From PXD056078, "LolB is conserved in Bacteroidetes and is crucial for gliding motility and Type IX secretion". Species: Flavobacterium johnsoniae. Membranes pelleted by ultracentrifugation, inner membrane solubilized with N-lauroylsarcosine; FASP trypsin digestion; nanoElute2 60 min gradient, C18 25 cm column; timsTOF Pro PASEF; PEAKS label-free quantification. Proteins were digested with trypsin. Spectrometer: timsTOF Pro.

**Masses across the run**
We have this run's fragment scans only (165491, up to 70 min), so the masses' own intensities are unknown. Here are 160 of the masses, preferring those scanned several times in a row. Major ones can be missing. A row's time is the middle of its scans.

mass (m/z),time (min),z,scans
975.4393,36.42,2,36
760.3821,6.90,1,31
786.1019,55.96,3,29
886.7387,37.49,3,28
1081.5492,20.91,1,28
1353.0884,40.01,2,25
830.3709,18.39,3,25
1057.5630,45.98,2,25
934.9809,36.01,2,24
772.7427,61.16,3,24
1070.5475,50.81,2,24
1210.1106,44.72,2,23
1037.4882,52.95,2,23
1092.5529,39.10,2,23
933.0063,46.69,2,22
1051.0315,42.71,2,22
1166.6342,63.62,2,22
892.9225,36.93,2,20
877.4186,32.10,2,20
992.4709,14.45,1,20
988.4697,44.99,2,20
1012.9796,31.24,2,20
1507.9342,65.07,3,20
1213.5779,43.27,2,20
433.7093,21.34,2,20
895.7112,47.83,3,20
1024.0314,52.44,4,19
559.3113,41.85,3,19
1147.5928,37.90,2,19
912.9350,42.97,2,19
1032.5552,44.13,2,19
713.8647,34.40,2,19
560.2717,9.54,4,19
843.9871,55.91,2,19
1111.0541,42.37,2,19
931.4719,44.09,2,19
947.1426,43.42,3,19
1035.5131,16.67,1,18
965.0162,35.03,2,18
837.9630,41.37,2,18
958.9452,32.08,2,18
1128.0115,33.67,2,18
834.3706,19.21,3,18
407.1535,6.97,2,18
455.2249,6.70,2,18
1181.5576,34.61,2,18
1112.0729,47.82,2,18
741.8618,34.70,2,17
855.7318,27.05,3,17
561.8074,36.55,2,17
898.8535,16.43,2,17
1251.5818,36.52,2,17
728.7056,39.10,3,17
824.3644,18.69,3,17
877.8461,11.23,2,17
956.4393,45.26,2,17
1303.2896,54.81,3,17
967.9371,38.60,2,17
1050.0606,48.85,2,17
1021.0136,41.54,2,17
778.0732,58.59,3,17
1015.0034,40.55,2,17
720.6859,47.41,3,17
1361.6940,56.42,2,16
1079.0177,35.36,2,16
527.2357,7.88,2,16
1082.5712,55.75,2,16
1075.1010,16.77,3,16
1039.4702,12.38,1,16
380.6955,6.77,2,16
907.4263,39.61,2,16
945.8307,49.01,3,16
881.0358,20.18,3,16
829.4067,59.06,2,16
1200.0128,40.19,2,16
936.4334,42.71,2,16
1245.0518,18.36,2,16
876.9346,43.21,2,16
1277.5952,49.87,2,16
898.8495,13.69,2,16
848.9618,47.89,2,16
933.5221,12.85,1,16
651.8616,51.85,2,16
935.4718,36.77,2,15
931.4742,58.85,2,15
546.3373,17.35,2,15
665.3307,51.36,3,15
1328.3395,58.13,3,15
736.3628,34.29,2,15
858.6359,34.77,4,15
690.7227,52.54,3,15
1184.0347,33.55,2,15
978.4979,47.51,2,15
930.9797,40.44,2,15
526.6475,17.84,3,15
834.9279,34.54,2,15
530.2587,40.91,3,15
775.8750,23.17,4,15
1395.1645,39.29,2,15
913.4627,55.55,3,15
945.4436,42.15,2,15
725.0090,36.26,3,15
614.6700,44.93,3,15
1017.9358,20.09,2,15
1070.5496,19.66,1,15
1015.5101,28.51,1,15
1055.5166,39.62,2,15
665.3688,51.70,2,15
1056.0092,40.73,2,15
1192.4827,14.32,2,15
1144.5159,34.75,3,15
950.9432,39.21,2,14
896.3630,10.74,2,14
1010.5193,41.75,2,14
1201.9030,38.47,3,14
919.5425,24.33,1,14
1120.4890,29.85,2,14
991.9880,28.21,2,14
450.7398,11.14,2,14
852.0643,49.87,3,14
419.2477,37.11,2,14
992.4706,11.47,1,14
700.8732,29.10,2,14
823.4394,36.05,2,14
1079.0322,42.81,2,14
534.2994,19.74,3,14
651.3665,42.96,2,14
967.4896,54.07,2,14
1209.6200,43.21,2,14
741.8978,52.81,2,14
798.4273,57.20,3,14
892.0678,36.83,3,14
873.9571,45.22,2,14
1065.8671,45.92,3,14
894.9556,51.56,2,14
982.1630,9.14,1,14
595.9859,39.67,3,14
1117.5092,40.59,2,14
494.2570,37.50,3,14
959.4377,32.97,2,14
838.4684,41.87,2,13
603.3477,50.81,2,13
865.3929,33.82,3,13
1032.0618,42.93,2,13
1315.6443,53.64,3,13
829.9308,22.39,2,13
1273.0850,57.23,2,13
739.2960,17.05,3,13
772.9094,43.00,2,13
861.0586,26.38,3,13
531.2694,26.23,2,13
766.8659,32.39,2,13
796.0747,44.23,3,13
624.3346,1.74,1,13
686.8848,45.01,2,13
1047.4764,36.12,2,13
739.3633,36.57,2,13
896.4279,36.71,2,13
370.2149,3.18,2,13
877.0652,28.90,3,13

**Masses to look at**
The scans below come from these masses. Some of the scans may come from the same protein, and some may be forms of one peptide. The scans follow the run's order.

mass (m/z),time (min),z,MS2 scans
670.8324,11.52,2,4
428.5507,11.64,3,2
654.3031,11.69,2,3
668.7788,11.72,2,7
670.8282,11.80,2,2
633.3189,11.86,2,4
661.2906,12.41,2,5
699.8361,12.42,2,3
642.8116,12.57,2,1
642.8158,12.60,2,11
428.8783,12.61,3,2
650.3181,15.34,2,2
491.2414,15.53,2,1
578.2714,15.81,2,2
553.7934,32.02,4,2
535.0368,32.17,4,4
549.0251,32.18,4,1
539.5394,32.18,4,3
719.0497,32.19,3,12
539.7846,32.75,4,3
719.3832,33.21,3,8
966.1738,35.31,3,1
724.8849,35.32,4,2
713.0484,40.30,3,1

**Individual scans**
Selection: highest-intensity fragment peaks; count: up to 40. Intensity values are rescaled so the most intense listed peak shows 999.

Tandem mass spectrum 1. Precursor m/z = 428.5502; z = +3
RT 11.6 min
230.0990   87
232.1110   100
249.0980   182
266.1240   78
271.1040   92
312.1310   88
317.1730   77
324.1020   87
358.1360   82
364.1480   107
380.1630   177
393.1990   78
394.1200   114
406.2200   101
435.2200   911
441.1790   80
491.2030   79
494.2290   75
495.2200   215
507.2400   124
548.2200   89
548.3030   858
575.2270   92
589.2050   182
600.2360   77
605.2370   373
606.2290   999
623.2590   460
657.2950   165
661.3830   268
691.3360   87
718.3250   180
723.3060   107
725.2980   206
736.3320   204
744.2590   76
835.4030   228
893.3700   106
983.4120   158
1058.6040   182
Leading candidate: QHNQDLINSSK
Confidence: 0.99
Ion assignments: y4+ = 435.22, y5+ = 548.30, y6+ = 661.38, b2+ = 266.12, b3+ = 380.16, b5+ = 623.26, b5++ = 312.13, b6+ = 736.33, b2-NH3+ = 249.10, b4-NH3+ = 491.20, b5-H2O+ = 605.24, b5-NH3+ = 606.23, b6-H2O+ = 718.33, NQD internal = 358.14

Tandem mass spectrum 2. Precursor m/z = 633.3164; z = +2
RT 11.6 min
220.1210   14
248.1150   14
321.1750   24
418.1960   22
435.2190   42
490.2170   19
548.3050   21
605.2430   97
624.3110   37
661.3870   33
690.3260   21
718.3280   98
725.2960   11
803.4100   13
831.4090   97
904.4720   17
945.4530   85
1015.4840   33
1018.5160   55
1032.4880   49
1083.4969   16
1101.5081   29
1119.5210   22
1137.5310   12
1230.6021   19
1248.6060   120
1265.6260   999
Leading candidate: unassigned

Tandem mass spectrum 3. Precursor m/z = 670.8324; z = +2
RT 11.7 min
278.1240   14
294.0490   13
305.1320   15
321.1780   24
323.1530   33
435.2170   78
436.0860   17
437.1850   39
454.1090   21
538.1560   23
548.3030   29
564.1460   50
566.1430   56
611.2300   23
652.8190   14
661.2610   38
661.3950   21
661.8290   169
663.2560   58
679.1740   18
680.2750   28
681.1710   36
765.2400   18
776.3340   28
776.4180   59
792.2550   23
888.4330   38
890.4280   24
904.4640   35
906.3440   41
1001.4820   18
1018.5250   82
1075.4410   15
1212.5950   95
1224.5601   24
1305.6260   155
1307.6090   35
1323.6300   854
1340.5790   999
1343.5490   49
Compared with scan 1, this peptide measures about 57.02 Da heavier. Shared peaks include scan 1's y4+, y5+ and y6+. Shifted by that mass: scan 1's b3+ to 437.19, b5+ to 680.28.
Leading candidate: QH[Carbamidomethyl]NQDLINSSK
Confidence: 0.90
Ion assignments: y3+ = 321.18, y4+ = 435.22, y5+ = 548.30, y6+ = 661.40, y7+ = 776.42, y8+ = 904.46, y9+ = 1018.53, y10+ = 1212.60, b3+ = 437.19, b5+ = 680.28, y9-NH3+ = 1001.48, b2-H2O+ = 305.13, b5-NH3+ = 663.26, b6-NH3+ = 776.33, b7-H2O+ = 888.43, parent-H2O++ = 661.83

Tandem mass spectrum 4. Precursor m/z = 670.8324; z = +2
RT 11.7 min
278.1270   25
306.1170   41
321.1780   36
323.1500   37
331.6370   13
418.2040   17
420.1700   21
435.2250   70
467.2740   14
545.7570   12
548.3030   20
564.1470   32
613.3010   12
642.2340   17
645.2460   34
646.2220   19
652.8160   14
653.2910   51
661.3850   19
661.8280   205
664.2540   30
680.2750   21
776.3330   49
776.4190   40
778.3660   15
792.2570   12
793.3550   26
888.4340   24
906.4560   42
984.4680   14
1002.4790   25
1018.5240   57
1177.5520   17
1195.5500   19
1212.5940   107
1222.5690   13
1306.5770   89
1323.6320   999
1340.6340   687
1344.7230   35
Same precursor as scan 3 and at about the same time. Recurring here: that scan's b5+, y3+, y4+, y5+, y6+, y7+, y9+ and y10+.
Leading candidate: QH[Carbamidomethyl]NQDLINSSK
Confidence: 0.90
Ion assignments: y3+ = 321.18, y4+ = 435.23, y5+ = 548.30, y6+ = 661.39, y7+ = 776.42, y9+ = 1018.52, y10+ = 1212.59, b2+ = 323.15, b5+ = 680.28, b6+ = 793.36, b7+ = 906.46, y10-NH3+ = 1195.55, b2-NH3+ = 306.12, b3-NH3+ = 420.17, b5-H2O++ = 331.64, b6-NH3+ = 776.33, b7-H2O+ = 888.43, b8-H2O+ = 1002.48, b9-NH3++ = 545.76, parent-H2O++ = 661.83

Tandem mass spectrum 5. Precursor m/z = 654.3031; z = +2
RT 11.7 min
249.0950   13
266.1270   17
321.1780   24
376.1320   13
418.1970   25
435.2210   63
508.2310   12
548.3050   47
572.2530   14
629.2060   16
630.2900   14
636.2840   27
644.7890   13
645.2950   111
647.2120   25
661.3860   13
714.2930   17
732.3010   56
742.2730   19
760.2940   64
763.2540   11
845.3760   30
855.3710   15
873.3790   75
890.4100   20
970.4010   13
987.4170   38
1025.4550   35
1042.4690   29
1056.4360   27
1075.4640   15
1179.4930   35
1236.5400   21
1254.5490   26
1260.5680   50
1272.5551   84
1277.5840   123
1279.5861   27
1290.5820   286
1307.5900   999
Against scan 1, this peptide measures about 23.96 Da heavier. Recurring here: scan 1's b2+, y4+, y5+ and y6+. Moved by the same mass: that scan's b5+ to 647.21, b6+ to 760.29.
Leading candidate: QHNQDLINSSK with an aluminium ion in place of three protons (+23.958 Da); the site is not settled
Confidence: 0.90
Ion assignments: y3+ = 321.18, y4+ = 435.22, y5+ = 548.31, y6+ = 661.39, y9+ = 1042.47, b2+ = 266.13, b4+ = 508.23, b5+ = 647.21, b6+ = 760.29, b7+ = 873.38, b8+ = 987.42, y4-NH3+ = 418.20, y9-NH3+ = 1025.46, b2-NH3+ = 249.10, b5-H2O+ = 629.21, b6-H2O+ = 742.27, b7-H2O+ = 855.37, b8-NH3+ = 970.40, b9-H2O+ = 1056.44, b10-H2O++ = 572.25, a6+ = 732.30, parent-H2O++ = 645.30, parent+ = 1307.59

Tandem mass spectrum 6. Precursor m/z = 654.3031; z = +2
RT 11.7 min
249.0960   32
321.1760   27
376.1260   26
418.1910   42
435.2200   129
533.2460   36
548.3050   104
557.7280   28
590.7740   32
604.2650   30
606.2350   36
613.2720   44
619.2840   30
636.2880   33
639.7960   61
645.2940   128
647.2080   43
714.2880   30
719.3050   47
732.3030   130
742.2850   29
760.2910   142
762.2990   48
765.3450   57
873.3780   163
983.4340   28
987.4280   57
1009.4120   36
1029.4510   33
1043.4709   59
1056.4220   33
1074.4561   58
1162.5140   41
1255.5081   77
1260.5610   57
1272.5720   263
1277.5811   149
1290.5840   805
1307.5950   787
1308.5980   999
The same precursor as scan 5 and at about the same time. Shared peaks include scan 5's b5+, b6+, b7+, b8+, y3+, y4+ and y5+.
Leading candidate: QHNQDLINSSK with an aluminium ion in place of three protons (+23.958 Da) (unlocalised)
Confidence: 0.90
Ion assignments: y3+ = 321.18, y4+ = 435.22, y5+ = 548.31, b5+ = 647.21, b6+ = 760.29, b7+ = 873.38, b8+ = 987.43, b9+ = 1074.46, y4-NH3+ = 418.19, y10-NH3+ = 1162.51, b2-NH3+ = 249.10, b6-H2O+ = 742.29, a6+ = 732.30, parent-H2O++ = 645.29, parent+ = 1307.60, parent+ 13C = 1308.60

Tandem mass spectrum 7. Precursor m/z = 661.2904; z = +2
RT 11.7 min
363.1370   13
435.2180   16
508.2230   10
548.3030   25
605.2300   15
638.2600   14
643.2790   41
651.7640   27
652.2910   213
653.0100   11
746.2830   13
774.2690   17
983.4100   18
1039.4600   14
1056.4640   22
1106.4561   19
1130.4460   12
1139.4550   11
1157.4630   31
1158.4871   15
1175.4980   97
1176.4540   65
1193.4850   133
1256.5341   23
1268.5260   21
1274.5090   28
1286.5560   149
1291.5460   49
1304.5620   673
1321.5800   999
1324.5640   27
Compared with scan 4, the neutral mass is about 19.08 Da lighter. Shared peaks include scan 4's y4+ and y5+. Moved by the same mass: scan 4's b6+ to 774.27.
Leading candidate: QHNQDLINSSK + a calcium ion in place of two protons (+37.947 Da) (site open)
Confidence: 0.75
Ion assignments: y4+ = 435.22, y5+ = 548.30, y9+ = 1056.46, b4+ = 508.22, b6+ = 774.27, b10+ = 1175.50, b3-NH3+ = 363.14, b8-H2O+ = 983.41, b10-H2O+ = 1157.46, a6+ = 746.28, parent-H2O++ = 652.29, parent+ = 1321.58

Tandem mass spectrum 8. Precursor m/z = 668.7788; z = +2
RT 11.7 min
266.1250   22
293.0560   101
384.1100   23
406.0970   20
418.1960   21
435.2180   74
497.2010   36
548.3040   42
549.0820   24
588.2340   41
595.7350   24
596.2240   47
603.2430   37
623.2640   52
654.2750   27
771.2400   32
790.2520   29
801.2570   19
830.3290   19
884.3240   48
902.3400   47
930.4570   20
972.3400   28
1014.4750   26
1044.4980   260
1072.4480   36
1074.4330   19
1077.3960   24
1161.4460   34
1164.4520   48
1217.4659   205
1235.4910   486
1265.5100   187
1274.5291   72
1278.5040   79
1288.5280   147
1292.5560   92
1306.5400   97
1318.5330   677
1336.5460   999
Leading candidate: QHNQDLINSSK with an iron(III) ion in place of three protons (+52.911 Da) (unlocalised)
Confidence: 0.40
Ion assignments: y4+ = 435.22, y5+ = 548.30, b2+ = 266.13, b7+ = 902.34, b10++ = 595.74, y4-NH3+ = 418.20, y10-NH3++ = 596.22, b6-H2O+ = 771.24, b7-H2O+ = 884.32, parent+ = 1336.55

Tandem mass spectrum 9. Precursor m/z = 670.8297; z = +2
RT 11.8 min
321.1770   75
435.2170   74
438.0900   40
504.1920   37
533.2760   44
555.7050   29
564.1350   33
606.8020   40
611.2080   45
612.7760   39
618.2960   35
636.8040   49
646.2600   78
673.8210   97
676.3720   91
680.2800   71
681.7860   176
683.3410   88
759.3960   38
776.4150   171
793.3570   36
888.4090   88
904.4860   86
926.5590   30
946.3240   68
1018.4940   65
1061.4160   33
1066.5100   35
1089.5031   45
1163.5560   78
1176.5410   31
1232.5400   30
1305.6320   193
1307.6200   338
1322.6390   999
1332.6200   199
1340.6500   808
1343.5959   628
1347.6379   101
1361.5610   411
Leading candidate: QH[Carbamidomethyl]NQDLINSSK
Confidence: 0.40
Ion assignments: y3+ = 321.18, y4+ = 435.22, y7+ = 776.42, y8+ = 904.49, y10++ = 606.80, b5+ = 680.28, b6+ = 793.36, y7-NH3+ = 759.40, b9-H2O+ = 1089.50, b10-H2O+ = 1176.54, parent+ = 1340.65

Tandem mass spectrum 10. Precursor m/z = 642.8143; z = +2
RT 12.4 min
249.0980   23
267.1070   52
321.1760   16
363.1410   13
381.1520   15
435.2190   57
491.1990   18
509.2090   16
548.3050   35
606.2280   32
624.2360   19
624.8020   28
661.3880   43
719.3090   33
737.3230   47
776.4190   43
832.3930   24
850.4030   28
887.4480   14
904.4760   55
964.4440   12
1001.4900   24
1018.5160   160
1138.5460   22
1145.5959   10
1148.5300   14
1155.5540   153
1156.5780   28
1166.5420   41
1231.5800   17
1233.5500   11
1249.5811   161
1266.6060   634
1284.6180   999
Compared with scan 1, the neutral mass is about 0.99 Da heavier. The peaks in common include scan 1's y4+, y5+ and y6+. Shifted by that mass: scan 1's b2+ to 267.11, b3+ to 381.15, b5+ to 624.24, b6+ to 737.32.
Leading candidate: Q[Deamidated]HNQDLINSSK
Confidence: 0.99
Ion assignments: y3+ = 321.18, y4+ = 435.22, y5+ = 548.31, y6+ = 661.39, y7+ = 776.42, y8+ = 904.48, y9+ = 1018.52, y10+ = 1155.55, b2+ = 267.11, b3+ = 381.15, b4+ = 509.21, b5+ = 624.24, b6+ = 737.32, b7+ = 850.40, b8+ = 964.44, y8-NH3+ = 887.45, y9-NH3+ = 1001.49, y10-NH3+ = 1138.55, b2-H2O+ = 249.10, b3-H2O+ = 363.14, b4-H2O+ = 491.20, b5-H2O+ = 606.23, b6-H2O+ = 719.31, b7-H2O+ = 832.39, parent+ = 1284.62

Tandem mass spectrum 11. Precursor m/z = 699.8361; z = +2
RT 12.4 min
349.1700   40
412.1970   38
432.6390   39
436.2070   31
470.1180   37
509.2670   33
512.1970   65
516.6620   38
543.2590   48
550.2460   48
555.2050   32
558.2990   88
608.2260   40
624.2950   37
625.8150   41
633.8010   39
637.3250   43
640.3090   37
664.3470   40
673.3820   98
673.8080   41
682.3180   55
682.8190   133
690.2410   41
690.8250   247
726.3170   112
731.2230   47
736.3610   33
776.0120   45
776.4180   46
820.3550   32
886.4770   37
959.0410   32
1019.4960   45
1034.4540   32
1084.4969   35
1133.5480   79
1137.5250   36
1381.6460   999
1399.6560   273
Leading candidate: QHNQDLINSSKD
Confidence: 0.95
Ion assignments: y3+ = 349.17, y4+ = 436.21, y5+ = 550.25, y7+ = 776.42, y9+ = 1019.50, y10+ = 1133.55, b10+ = 1137.53, parent-H2O++ = 690.83

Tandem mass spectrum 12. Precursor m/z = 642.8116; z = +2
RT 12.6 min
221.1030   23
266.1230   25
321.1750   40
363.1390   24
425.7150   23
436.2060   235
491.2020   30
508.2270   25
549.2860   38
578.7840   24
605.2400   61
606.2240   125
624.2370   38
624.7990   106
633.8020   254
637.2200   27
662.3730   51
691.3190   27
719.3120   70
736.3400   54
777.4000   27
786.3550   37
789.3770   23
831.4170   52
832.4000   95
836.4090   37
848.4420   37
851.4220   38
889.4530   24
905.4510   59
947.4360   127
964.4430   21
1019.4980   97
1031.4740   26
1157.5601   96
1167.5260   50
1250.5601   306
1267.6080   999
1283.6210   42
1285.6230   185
Compared with scan 1, this peptide measures about 0.98 Da heavier. Shared peaks include scan 1's b2+ and b6+. Moved by the same mass: that scan's y4+ to 436.21, y5+ to 549.29, y6+ to 662.37.
Leading candidate: QHNQDLIN[Deamidated]SSK
Confidence: 0.99
Ion assignments: y3+ = 321.18, y4+ = 436.21, y5+ = 549.29, y6+ = 662.37, y7+ = 777.40, y8+ = 905.45, y9+ = 1019.50, y10++ = 578.78, b2+ = 266.12, b4+ = 508.23, b6+ = 736.34, b8+ = 964.44, b3-NH3+ = 363.14, b4-NH3+ = 491.20, b5-H2O+ = 605.24, b5-NH3+ = 606.22, b6-NH3+ = 719.31, b7-H2O+ = 831.42, b7-NH3+ = 832.40, b8-NH3+ = 947.44, parent-H2O++ = 633.80

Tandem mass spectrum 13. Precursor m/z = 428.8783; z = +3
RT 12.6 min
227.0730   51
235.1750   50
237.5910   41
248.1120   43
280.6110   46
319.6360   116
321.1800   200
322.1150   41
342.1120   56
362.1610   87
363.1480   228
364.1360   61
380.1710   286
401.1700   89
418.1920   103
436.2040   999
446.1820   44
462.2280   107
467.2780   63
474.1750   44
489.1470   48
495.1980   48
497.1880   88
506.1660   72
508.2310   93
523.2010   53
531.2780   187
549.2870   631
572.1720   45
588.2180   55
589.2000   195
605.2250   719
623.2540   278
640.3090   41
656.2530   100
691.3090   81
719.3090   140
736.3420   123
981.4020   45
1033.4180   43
Same neutral mass as scan 12, in a different charge state and at about the same time. Shared peaks include that scan's b4+, b6+, y3+, y4+ and y5+.
Leading candidate: QHNQDLIN[Deamidated]SSK
Confidence: 0.99
Ion assignments: y3+ = 321.18, y4+ = 436.20, y5+ = 549.29, b3+ = 380.17, b4+ = 508.23, b5+ = 623.25, b6+ = 736.34, y4-H2O+ = 418.19, y5-H2O+ = 531.28, b2-H2O+ = 248.11, b3-H2O+ = 362.16, b3-NH3+ = 363.15, b6-NH3+ = 719.31, HNQD internal = 495.20

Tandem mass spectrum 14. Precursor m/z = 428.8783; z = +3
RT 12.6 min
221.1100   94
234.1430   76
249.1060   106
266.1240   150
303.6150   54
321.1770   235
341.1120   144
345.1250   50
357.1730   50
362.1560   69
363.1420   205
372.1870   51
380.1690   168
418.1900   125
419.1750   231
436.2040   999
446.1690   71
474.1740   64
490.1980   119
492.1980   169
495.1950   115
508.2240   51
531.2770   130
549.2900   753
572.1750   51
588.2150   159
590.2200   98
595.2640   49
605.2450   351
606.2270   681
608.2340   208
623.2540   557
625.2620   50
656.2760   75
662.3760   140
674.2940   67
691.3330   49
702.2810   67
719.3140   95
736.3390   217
The same precursor as scan 13 and at about the same time. Shared peaks include scan 13's b3+, b4+, b5+, b6+, y3+, y4+ and y5+.
Leading candidate: QHNQDLIN[Deamidated]SSK
Confidence: 0.99
Ion assignments: y2+ = 234.14, y3+ = 321.18, y4+ = 436.20, y5+ = 549.29, y6+ = 662.38, b2+ = 266.12, b3+ = 380.17, b4+ = 508.22, b5+ = 623.25, b6+ = 736.34, y4-H2O+ = 418.19, y4-NH3+ = 419.18, y5-H2O+ = 531.28, b3-H2O+ = 362.16, b3-NH3+ = 363.14, b5-H2O+ = 605.25, b5-NH3+ = 606.23, b5-NH3++ = 303.62, b6-NH3+ = 719.31, HNQD internal = 495.20

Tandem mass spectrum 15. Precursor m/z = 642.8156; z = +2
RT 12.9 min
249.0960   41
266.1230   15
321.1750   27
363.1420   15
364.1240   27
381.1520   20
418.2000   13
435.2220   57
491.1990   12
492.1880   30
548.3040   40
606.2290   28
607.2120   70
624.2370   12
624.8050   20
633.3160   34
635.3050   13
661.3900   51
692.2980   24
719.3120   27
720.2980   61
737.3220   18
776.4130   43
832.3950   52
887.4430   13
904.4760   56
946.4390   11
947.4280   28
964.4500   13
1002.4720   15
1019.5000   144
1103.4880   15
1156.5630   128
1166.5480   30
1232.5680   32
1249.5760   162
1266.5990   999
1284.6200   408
The same precursor as scan 10. A modification may sit on another residue here, which would move the fragments between the two sites. Recurring here: that scan's b6+, b8+, y3+, y4+, y5+, y6+, y7+ and y8+.
Leading candidate: QHN[Deamidated]QDLINSSK
Confidence: 0.99
Ion assignments: y3+ = 321.18, y4+ = 435.22, y5+ = 548.30, y6+ = 661.39, y7+ = 776.41, y8+ = 904.48, y9+ = 1019.50, y10+ = 1156.56, b2+ = 266.12, b3+ = 381.15, b5+ = 624.24, b6+ = 737.32, b8+ = 964.45, y4-NH3+ = 418.20, y8-NH3+ = 887.44, y9-NH3+ = 1002.47, b2-NH3+ = 249.10, b3-H2O+ = 363.14, b3-NH3+ = 364.12, b4-H2O+ = 491.20, b4-NH3+ = 492.19, b5-H2O+ = 606.23, b5-NH3+ = 607.21, b6-H2O+ = 719.31, b6-NH3+ = 720.30, b7-H2O+ = 832.40, b8-H2O+ = 946.44, b8-NH3+ = 947.43, parent+ = 1284.62

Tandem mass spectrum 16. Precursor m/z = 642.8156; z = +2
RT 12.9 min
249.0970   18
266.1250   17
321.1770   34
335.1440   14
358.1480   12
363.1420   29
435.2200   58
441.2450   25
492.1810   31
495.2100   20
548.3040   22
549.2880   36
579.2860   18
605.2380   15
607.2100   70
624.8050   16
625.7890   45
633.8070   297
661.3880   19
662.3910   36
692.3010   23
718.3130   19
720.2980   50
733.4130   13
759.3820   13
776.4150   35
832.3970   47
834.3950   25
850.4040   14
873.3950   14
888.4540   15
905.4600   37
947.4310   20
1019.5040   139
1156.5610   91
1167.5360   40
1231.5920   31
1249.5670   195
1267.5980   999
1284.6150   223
Same precursor as scan 15 and at about the same time. A modification may sit on another residue here, which would move the fragments between the two sites. Recurring here: scan 15's b2+, y3+, y4+, y5+, y6+, y7+, y9+ and y10+.
Leading candidate: QHNQ[Deamidated]DLINSSK
Confidence: 0.90
Alternative assignments: QHN[Deamidated]QDLINSSK (0.05)
These differ only in where the modification sits.
Ion assignments for the first candidate: y3+ = 321.18, y4+ = 435.22, y5+ = 548.30, y6+ = 661.39, y7+ = 776.42, y8+ = 905.46, y9+ = 1019.50, y10+ = 1156.56, b2+ = 266.13, b7+ = 850.40, y7-NH3+ = 759.38, b2-NH3+ = 249.10, b3-NH3+ = 363.14, b4-NH3+ = 492.18, b5-NH3+ = 607.21, b6-NH3+ = 720.30, b7-H2O+ = 832.40, b8-NH3+ = 947.43, parent-H2O++ = 633.81, parent+ = 1284.62

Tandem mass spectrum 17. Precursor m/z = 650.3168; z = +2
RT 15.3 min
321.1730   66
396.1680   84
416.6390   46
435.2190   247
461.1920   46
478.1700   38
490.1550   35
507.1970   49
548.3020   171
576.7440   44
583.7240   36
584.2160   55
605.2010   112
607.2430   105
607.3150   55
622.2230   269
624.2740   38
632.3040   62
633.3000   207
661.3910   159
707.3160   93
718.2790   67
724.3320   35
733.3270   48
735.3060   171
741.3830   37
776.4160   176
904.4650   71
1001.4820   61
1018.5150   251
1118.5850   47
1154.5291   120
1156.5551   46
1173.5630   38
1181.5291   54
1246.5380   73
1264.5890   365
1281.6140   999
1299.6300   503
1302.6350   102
Against scan 1, the neutral mass is about 15.99 Da heavier. Shared peaks include scan 1's y4+, y5+ and y6+.
Leading candidate: QH[Oxidation]NQDLINSSK
Confidence: 0.75
Ion assignments: y3+ = 321.17, y4+ = 435.22, y5+ = 548.30, y6+ = 661.39, y7+ = 776.42, y8+ = 904.47, y9+ = 1018.52, b3+ = 396.17, y9-NH3+ = 1001.48, y10-NH3+ = 1154.53, b4-NH3+ = 507.20, b5-NH3+ = 622.22, b6-NH3+ = 735.31, parent+ = 1299.63

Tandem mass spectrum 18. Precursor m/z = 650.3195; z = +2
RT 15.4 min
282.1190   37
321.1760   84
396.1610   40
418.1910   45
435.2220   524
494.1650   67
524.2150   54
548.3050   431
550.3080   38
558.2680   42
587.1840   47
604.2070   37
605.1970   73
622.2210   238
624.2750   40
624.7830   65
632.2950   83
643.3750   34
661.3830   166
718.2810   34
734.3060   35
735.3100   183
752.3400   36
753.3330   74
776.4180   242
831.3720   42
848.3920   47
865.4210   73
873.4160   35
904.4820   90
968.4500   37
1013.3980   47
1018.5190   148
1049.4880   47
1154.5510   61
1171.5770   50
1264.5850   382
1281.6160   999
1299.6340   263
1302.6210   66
Against scan 1, this peptide measures about 16.00 Da heavier. The peaks in common include scan 1's y4+, y5+ and y6+. Moved by the same mass: that scan's b2+ to 282.12, b3+ to 396.16, b6+ to 752.34.
Leading candidate: QH[Oxidation]NQDLINSSK
Confidence: 0.90
Ion assignments: y3+ = 321.18, y4+ = 435.22, y5+ = 548.31, y6+ = 661.38, y7+ = 776.42, y8+ = 904.48, y9+ = 1018.52, y10+ = 1171.58, b2+ = 282.12, b3+ = 396.16, b4+ = 524.22, b6+ = 752.34, b7+ = 865.42, y4-NH3+ = 418.19, y6-H2O+ = 643.38, y10-NH3+ = 1154.55, b5-NH3+ = 622.22, b6-NH3+ = 735.31, b7-NH3+ = 848.39, parent+ = 1299.63

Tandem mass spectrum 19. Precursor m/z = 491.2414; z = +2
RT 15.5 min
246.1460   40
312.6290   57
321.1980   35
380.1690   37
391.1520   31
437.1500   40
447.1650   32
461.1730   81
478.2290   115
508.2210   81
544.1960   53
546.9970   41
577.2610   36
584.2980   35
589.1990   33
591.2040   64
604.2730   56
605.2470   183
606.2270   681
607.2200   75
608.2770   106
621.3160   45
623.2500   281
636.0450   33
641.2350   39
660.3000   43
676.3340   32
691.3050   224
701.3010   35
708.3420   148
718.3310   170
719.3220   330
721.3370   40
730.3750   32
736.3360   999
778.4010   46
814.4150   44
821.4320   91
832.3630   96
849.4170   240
Against scan 1, this peptide measures about 302.16 Da lighter. The peaks in common include that scan's b3+, b5+ and b6+. Moved by the same mass: that scan's y5+ to 246.15 (y2+ here).
Leading candidate: QHNQDLIN
Confidence: 0.95
Ion assignments: y2+ = 246.15, b3+ = 380.17, b4+ = 508.22, b5+ = 623.25, b6+ = 736.34, b7+ = 849.42, y5-H2O+ = 584.30, b5-H2O+ = 605.25, b5-NH3+ = 606.23, b6-H2O+ = 718.33, b6-NH3+ = 719.32, a6+ = 708.34

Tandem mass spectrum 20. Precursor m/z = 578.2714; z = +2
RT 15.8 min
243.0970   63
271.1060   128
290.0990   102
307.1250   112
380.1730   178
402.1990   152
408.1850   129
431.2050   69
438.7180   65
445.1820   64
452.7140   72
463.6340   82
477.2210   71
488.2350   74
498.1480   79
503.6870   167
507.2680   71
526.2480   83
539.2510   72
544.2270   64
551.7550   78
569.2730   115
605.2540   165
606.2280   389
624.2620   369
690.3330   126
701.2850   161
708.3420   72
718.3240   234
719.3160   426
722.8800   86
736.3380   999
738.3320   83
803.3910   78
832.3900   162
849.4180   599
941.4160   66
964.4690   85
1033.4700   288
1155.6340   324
Relative to scan 1, the neutral mass is about 128.10 Da lighter. Recurring here: scan 1's b3+ and b6+. Shifted by that mass: scan 1's y4+ to 307.13 (y3+ here).
Leading candidate: QHNQDLINSS
Confidence: 0.60
Ion assignments: y3+ = 307.13, b3+ = 380.17, b6+ = 736.34, b7+ = 849.42, y3-NH3+ = 290.10, y4-H2O+ = 402.20, b5-H2O+ = 605.25, b5-NH3+ = 606.23, b6-H2O+ = 718.32, b6-NH3+ = 719.32, b7-NH3+ = 832.39, b9-NH3+ = 1033.47, a6+ = 708.34, parent-H2O++ = 569.27

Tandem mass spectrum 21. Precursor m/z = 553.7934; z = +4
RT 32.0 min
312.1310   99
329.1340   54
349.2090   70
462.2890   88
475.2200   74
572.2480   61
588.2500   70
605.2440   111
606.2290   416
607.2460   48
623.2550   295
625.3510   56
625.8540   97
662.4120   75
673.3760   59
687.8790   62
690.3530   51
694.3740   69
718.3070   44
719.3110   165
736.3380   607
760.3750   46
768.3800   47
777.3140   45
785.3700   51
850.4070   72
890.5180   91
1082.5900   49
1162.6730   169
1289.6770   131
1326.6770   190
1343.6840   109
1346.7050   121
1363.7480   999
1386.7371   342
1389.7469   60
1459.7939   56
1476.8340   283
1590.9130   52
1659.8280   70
Relative to scan 1, the neutral mass is about 928.52 Da heavier. The peaks in common include scan 1's b5+, b5++ and b6+. Shifted by that mass: scan 1's y4+ to 1363.75 (y12+ here), y5+ to 1476.83 (y13+ here).
Leading candidate: QHNQDLINSSK[Carbamidomethyl]DLTVLTTK
Confidence: 0.70
Ion assignments: y3+ = 349.21, y4+ = 462.29, y6+ = 662.41, y8+ = 890.52, y10+ = 1162.67, y11++ = 625.35, y12+ = 1363.75, y13+ = 1476.83, b5+ = 623.26, b5++ = 312.13, b6+ = 736.34, y12-NH3+ = 1346.71, y12-H2O++ = 673.38, y13-NH3+ = 1459.79, b5-H2O+ = 605.24, b5-NH3+ = 606.23, b6-NH3+ = 719.31

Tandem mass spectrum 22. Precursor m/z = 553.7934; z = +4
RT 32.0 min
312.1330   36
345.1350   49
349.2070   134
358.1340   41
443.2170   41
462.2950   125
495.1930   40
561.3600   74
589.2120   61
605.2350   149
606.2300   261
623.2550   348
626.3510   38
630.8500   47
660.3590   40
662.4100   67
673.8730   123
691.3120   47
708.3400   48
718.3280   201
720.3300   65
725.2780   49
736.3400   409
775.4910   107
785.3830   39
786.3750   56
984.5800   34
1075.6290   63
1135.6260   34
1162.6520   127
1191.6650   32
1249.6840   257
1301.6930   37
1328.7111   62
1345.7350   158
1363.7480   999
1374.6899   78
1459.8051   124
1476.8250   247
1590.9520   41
Relative to scan 11, this peptide measures about 813.49 Da heavier. Shifted by that mass: scan 11's y3+ to 1162.65 (y10+ here), y4+ to 1249.68 (y11+ here), y5+ to 1363.75 (y12+ here).
Leading candidate: QHNQDLINSSK[Carbamidomethyl]DLTVLTTK
Confidence: 0.70
Alternative assignments: QHNQDLINSSKD[Carbamidomethyl]LTVLTTK (0.05)
These differ only in where the modification sits.
Ion assignments for the first candidate: y3+ = 349.21, y4+ = 462.30, y5+ = 561.36, y6+ = 662.41, y7+ = 775.49, y9+ = 1075.63, y10+ = 1162.65, y11+ = 1249.68, y12+ = 1363.75, y13+ = 1476.83, b5+ = 623.26, b5++ = 312.13, b6+ = 736.34, y12-H2O+ = 1345.74, y12-NH3++ = 673.87, y13-NH3+ = 1459.81, b5-H2O+ = 605.24, b5-NH3+ = 606.23, b6-H2O+ = 718.33, a6+ = 708.34, NQD internal = 358.13, HNQD internal = 495.19

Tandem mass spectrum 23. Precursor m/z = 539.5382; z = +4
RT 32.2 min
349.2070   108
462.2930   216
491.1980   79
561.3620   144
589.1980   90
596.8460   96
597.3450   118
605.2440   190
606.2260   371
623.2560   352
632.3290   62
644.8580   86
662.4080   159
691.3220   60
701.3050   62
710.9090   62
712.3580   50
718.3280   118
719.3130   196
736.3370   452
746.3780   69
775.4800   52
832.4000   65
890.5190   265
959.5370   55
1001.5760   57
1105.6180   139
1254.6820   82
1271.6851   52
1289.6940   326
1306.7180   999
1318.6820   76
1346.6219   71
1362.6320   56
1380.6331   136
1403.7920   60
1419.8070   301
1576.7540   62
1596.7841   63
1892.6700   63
Against scan 1, the neutral mass is about 871.49 Da heavier. The peaks in common include that scan's b5+ and b6+. Moved by the same mass: that scan's y4+ to 1306.72 (y12+ here), y5+ to 1419.81 (y13+ here).
Leading candidate: QHNQDLINSSKDLTVLTTK
Confidence: 0.99
Ion assignments: y3+ = 349.21, y4+ = 462.29, y5+ = 561.36, y6+ = 662.41, y7+ = 775.48, y8+ = 890.52, y11++ = 596.85, y12+ = 1306.72, y13+ = 1419.81, b5+ = 623.26, b6+ = 736.34, b12+ = 1380.63, y9-NH3+ = 1001.58, y12-NH3+ = 1289.69, y12-H2O++ = 644.86, b4-NH3+ = 491.20, b5-H2O+ = 605.24, b5-NH3+ = 606.23, b6-H2O+ = 718.33, b6-NH3+ = 719.31, b7-NH3+ = 832.40, b12-H2O+ = 1362.63, b14-H2O+ = 1576.75, y11++ 13C = 597.35

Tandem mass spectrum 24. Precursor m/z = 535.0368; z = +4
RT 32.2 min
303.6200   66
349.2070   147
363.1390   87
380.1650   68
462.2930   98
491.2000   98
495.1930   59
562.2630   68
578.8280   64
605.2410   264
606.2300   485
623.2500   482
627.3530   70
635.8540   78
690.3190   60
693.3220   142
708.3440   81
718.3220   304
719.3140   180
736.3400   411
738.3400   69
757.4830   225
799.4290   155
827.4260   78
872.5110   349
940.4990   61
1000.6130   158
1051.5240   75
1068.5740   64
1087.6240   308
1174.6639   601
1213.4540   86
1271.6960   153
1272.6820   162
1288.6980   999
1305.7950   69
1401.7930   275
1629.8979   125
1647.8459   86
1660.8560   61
Compared with scan 23, this peptide measures about 18.01 Da lighter. Recurring here: that scan's b5+, b6+, y3+ and y4+. Moved by the same mass: that scan's y7+ to 757.48, y8+ to 872.51, y12+ to 1288.70, y13+ to 1401.79.
Leading candidate: QHNQDLINSSKDLT[Dehydrated]VLTTK
Confidence: 0.75
Alternative assignments: QHNQDLINSSKD[Dehydrated]LTVLTTK (0.10)
These differ only in where the modification sits.
Ion assignments for the first candidate: y3+ = 349.21, y4+ = 462.29, y7+ = 757.48, y8+ = 872.51, y9+ = 1000.61, y10+ = 1087.62, y11+ = 1174.66, y12+ = 1288.70, y13+ = 1401.79, y15+ = 1629.90, b3+ = 380.17, b5+ = 623.25, b6+ = 736.34, y11-H2O++ = 578.83, y12-NH3+ = 1271.70, y12-H2O++ = 635.85, b3-NH3+ = 363.14, b4-NH3+ = 491.20, b5-H2O+ = 605.24, b5-NH3+ = 606.23, b5-NH3++ = 303.62, b6-H2O+ = 718.32, b6-NH3+ = 719.31, a6+ = 708.34, HNQD internal = 495.19

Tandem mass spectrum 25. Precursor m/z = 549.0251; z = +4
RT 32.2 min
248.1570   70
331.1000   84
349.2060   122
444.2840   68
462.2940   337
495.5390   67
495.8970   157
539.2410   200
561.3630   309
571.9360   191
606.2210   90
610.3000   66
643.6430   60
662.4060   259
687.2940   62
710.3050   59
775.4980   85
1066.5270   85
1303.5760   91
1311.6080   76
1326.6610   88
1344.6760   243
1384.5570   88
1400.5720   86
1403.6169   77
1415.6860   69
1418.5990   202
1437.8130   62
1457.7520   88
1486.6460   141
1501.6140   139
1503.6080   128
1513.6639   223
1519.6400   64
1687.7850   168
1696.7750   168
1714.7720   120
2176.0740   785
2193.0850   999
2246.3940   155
Leading candidate: QHNQDLINSSKDLTVLTTK and a calcium ion in place of two protons (+37.947 Da), position not fixed by the fragments
Confidence: 0.40
Ion assignments: y2+ = 248.16, y3+ = 349.21, y4+ = 462.29, y5+ = 561.36, y6+ = 662.41, y7+ = 775.50, b5++ = 331.10, b11+ = 1303.58, b12+ = 1418.60, y4-H2O+ = 444.28, b12-H2O+ = 1400.57, b13-H2O+ = 1513.66, b15-NH3+ = 1714.77, parent+ = 2193.09

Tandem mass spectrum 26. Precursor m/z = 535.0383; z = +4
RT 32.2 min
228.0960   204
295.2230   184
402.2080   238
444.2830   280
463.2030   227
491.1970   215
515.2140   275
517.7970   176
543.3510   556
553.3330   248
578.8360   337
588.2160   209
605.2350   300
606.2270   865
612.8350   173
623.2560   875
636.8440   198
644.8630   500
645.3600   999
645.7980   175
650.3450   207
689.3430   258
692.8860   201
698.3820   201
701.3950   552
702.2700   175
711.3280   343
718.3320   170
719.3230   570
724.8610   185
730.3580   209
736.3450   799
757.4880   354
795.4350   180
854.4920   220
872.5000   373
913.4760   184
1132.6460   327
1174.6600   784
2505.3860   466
Leading candidate: QHNQDLINSSKDLTVLT[Dehydrated]TK
Confidence: 0.20
Alternative assignments: QHNQDLINSSKDLTVLTT[Dehydrated]K (0.20)
These differ only in where the modification sits.
Ion assignments for the first candidate: y4+ = 444.28, y5+ = 543.35, y7+ = 757.49, y8+ = 872.50, y11+ = 1174.66, y12++ = 644.86, y13++ = 701.40, b5+ = 623.26, b6+ = 736.35, y8-H2O+ = 854.49, y11-H2O++ = 578.84, y13-NH3++ = 692.89, b4-NH3+ = 491.20, b5-H2O+ = 605.24, b5-NH3+ = 606.23, b6-H2O+ = 718.33, b6-NH3+ = 719.32

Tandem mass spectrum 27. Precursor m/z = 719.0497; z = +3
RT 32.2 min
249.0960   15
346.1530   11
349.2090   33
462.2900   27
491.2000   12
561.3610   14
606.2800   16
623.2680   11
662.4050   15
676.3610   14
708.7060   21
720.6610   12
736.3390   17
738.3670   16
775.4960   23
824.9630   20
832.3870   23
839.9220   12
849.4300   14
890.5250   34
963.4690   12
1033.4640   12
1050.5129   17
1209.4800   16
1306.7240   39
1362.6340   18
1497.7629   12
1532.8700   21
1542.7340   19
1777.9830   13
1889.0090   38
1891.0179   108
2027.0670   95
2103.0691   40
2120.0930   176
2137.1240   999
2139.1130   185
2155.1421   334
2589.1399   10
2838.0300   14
Same neutral mass as scan 23, in a different charge state and at about the same time. Shared peaks include that scan's b6+, y3+, y4+, y5+, y6+, y7+, y8+ and y12+.
Leading candidate: QHNQDLINSSKDLTVLTTK
Confidence: 0.99
Ion assignments: y3+ = 349.21, y4+ = 462.29, y5+ = 561.36, y6+ = 662.41, y7+ = 775.50, y8+ = 890.53, y12+ = 1306.72, y14+ = 1532.87, y18+ = 2027.07, y18+++ = 676.36, b6+ = 736.34, b7+ = 849.43, b8+ = 963.47, b9+ = 1050.51, b2-NH3+ = 249.10, b4-NH3+ = 491.20, b7-NH3+ = 832.39, b9-NH3+ = 1033.46, b12-H2O+ = 1362.63, b13-H2O++ = 738.37, parent+ = 2155.14

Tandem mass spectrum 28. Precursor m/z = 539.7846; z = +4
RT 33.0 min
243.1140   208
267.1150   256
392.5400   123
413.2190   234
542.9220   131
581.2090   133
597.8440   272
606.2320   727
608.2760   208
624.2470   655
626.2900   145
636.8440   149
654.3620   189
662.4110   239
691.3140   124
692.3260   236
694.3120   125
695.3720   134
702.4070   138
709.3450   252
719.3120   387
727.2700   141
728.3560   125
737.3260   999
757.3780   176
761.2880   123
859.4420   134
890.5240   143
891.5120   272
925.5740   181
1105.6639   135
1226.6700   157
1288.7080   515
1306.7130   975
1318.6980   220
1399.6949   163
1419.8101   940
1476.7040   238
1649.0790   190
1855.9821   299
Against scan 27, the neutral mass is about 0.98 Da heavier. The peaks in common include scan 27's y6+, y8+ and y12+. Shifted by that mass: scan 27's b6+ to 737.33.
Leading candidate: Q[Deamidated]HNQDLINSSKDLTVLTTK
Confidence: 0.75
Alternative assignments: QHN[Deamidated]QDLINSSKDLTVLTTK (0.10); QHNQ[Deamidated]DLINSSKDLTVLTTK (0.05)
These differ only in where the modification sits.
Ion assignments for the first candidate: y6+ = 662.41, y8+ = 890.52, y10+ = 1105.66, y12+ = 1306.71, y13+ = 1419.81, b5+ = 624.25, b6+ = 737.33, b12++ = 691.31, y12-H2O+ = 1288.71, b5-H2O+ = 606.23, b6-H2O+ = 719.31, b13-H2O+ = 1476.70

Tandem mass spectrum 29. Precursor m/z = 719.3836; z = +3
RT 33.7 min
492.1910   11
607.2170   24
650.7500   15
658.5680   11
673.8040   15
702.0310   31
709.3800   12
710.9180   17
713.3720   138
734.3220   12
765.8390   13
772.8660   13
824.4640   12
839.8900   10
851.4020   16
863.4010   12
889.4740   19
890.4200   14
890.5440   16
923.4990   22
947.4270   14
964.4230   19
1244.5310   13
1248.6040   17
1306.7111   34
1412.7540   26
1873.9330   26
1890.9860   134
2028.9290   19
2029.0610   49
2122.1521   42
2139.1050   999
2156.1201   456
Leading candidate: QHN[Deamidated]QDLINSSKDLTVLTTK
Confidence: 0.25
Alternative assignments: QHNQ[Deamidated]DLINSSKDLTVLTTK (0.15); QHNQDLINSSKDLTVLTTK selected as M+1 (0.15)
Ion assignments for the first candidate: y12+ = 1306.71, y15++ = 824.46, y17+ = 1890.99, b4-NH3+ = 492.19, b5-NH3+ = 607.22, b8-NH3+ = 947.43, b11-H2O+ = 1248.60, parent-H2O+++ = 713.37, parent+ = 2156.12

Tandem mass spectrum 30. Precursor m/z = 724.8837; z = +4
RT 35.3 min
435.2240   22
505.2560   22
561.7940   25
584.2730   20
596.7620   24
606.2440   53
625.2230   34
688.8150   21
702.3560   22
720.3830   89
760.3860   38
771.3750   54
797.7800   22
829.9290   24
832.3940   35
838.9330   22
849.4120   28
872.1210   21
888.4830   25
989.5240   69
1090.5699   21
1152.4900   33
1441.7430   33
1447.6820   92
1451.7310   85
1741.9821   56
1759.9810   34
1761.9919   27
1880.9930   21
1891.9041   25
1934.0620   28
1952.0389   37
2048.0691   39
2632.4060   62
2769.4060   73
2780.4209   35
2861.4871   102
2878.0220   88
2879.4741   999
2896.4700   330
Relative to scan 27, the neutral mass is about 741.38 Da heavier. Shared peaks include that scan's b7+. Shifted by that mass: that scan's y3+ to 1090.57 (y10+ here), y12+ to 2048.07 (y19+ here).
Leading candidate: QHNQDLINSSKDLTVLTTKGAENLEK
Confidence: 0.90
Ion assignments: y7+ = 760.39, y8+ = 888.48, y9+ = 989.52, y10+ = 1090.57, y16+ = 1759.98, y18+ = 1934.06, y19+ = 2048.07, b7+ = 849.41, y16-H2O+ = 1741.98, b7-NH3+ = 832.39, parent-H2O++++ = 720.38

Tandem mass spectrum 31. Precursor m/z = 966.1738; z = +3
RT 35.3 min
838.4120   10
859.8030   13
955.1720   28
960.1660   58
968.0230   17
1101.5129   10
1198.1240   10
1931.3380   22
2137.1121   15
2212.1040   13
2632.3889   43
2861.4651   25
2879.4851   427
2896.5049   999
Leading candidate: QHNQDLINSSKDLTVLTTKGAENLEK
Confidence: 0.60
Ion assignments: b19+ = 2137.11, b15-H2O++ = 838.41, parent-H2O+++ = 960.17, parent+ = 2896.50

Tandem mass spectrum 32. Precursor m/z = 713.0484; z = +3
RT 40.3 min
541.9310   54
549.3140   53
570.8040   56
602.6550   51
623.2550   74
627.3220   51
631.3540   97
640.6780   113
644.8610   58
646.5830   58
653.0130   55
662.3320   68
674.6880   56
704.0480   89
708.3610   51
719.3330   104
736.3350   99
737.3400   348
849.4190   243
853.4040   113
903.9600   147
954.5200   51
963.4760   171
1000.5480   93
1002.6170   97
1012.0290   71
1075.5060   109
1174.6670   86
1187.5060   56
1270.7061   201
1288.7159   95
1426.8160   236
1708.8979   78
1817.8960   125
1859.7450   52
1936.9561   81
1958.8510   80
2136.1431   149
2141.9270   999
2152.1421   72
Leading candidate: QHNQDLINSSKDLTVLT[Dehydrated]TK
Confidence: 0.10
Alternative assignments: QHNQDLINSSKDLTVLTT[Dehydrated]K (0.10); QHNQDLINSSKDLT[Dehydrated]VLTTK (0.05)
These differ only in where the modification sits.
Ion assignments for the first candidate: y11+ = 1174.67, y12+ = 1288.72, y12++ = 644.86, b5+ = 623.26, b6+ = 736.34, b7+ = 849.42, b8+ = 963.48, b16++ = 903.96, y12-H2O+ = 1270.71

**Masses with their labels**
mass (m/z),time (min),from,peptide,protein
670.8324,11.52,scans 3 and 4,QH[Carbamidomethyl]NQDLINSSK,Chemotaxis protein MotB (A0A1M5SNU0)
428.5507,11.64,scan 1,QHNQDLINSSK,Chemotaxis protein MotB (A0A1M5SNU0)
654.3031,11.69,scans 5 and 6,"QHNQDLINSSK plus an aluminium ion in place of three protons (+23.958 Da), site not determined",Chemotaxis protein MotB (A0A1M5SNU0)
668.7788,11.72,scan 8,"QHNQDLINSSK and an iron(III) ion in place of three protons (+52.911 Da), position not fixed by the fragments (only a guess)","Chemotaxis protein MotB (A0A1M5SNU0), if the peptide is right"
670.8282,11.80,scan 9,QH[Carbamidomethyl]NQDLINSSK (only a guess),"Chemotaxis protein MotB (A0A1M5SNU0), if the peptide is right"
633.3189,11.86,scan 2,not assigned,-
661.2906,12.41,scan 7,"QHNQDLINSSK, carrying a calcium ion in place of two protons (+37.947 Da) at an undetermined site (uncertain)","Chemotaxis protein MotB (A0A1M5SNU0), if the peptide is right"
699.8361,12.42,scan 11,QHNQDLINSSKD,Chemotaxis protein MotB (A0A1M5SNU0)
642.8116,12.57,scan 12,QHNQDLIN[Deamidated]SSK,Chemotaxis protein MotB (A0A1M5SNU0)
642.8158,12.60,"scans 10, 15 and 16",QHN[Deamidated]QDLINSSK,Chemotaxis protein MotB (A0A1M5SNU0)
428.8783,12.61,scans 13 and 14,QHNQDLIN[Deamidated]SSK,Chemotaxis protein MotB (A0A1M5SNU0)
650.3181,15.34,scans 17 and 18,QH[Oxidation]NQDLINSSK,Chemotaxis protein MotB (A0A1M5SNU0)
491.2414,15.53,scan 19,QHNQDLIN,Chemotaxis protein MotB (A0A1M5SNU0)
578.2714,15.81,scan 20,QHNQDLINSS (uncertain),"Chemotaxis protein MotB (A0A1M5SNU0), if the peptide is right"
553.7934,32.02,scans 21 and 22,QHNQDLINSSK[Carbamidomethyl]DLTVLTTK (uncertain),"Chemotaxis protein MotB (A0A1M5SNU0), if the peptide is right"
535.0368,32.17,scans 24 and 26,QHNQDLINSSKDLT[Dehydrated]VLTTK (site uncertain),Chemotaxis protein MotB (A0A1M5SNU0)
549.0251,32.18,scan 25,QHNQDLINSSKDLTVLTTK + a calcium ion in place of two protons (+37.947 Da) (site open) (only a guess),"Chemotaxis protein MotB (A0A1M5SNU0), if the peptide is right"
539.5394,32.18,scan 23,QHNQDLINSSKDLTVLTTK,Chemotaxis protein MotB (A0A1M5SNU0)
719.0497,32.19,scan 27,QHNQDLINSSKDLTVLTTK,Chemotaxis protein MotB (A0A1M5SNU0)
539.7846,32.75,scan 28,Q[Deamidated]HNQDLINSSKDLTVLTTK (site uncertain),Chemotaxis protein MotB (A0A1M5SNU0)
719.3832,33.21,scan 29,QHN[Deamidated]QDLINSSKDLTVLTTK (only a guess),"Chemotaxis protein MotB (A0A1M5SNU0), if the peptide is right"
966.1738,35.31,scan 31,QHNQDLINSSKDLTVLTTKGAENLEK (uncertain),"Chemotaxis protein MotB (A0A1M5SNU0), if the peptide is right"
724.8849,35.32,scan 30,QHNQDLINSSKDLTVLTTKGAENLEK,Chemotaxis protein MotB (A0A1M5SNU0)
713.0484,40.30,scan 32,QHNQDLINSSKDLTVLT[Dehydrated]TK (only a guess),"Chemotaxis protein MotB (A0A1M5SNU0), if the peptide is right"

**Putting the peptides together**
- Scans 1, 3, 4, 5, 6, 10, 11, 12, 13, 14, 15, 16, 18, 19, 23, 24, 27, 28 and 30: 5 peptides of Chemotaxis protein MotB (SAMN05444388_11065, A0A1M5SNU0). These scans cover residues 63-88 of its 277 residues. Scans 7, 8, 9, 17, 20, 21, 22, 25, 26, 29, 31 and 32 may belong here too.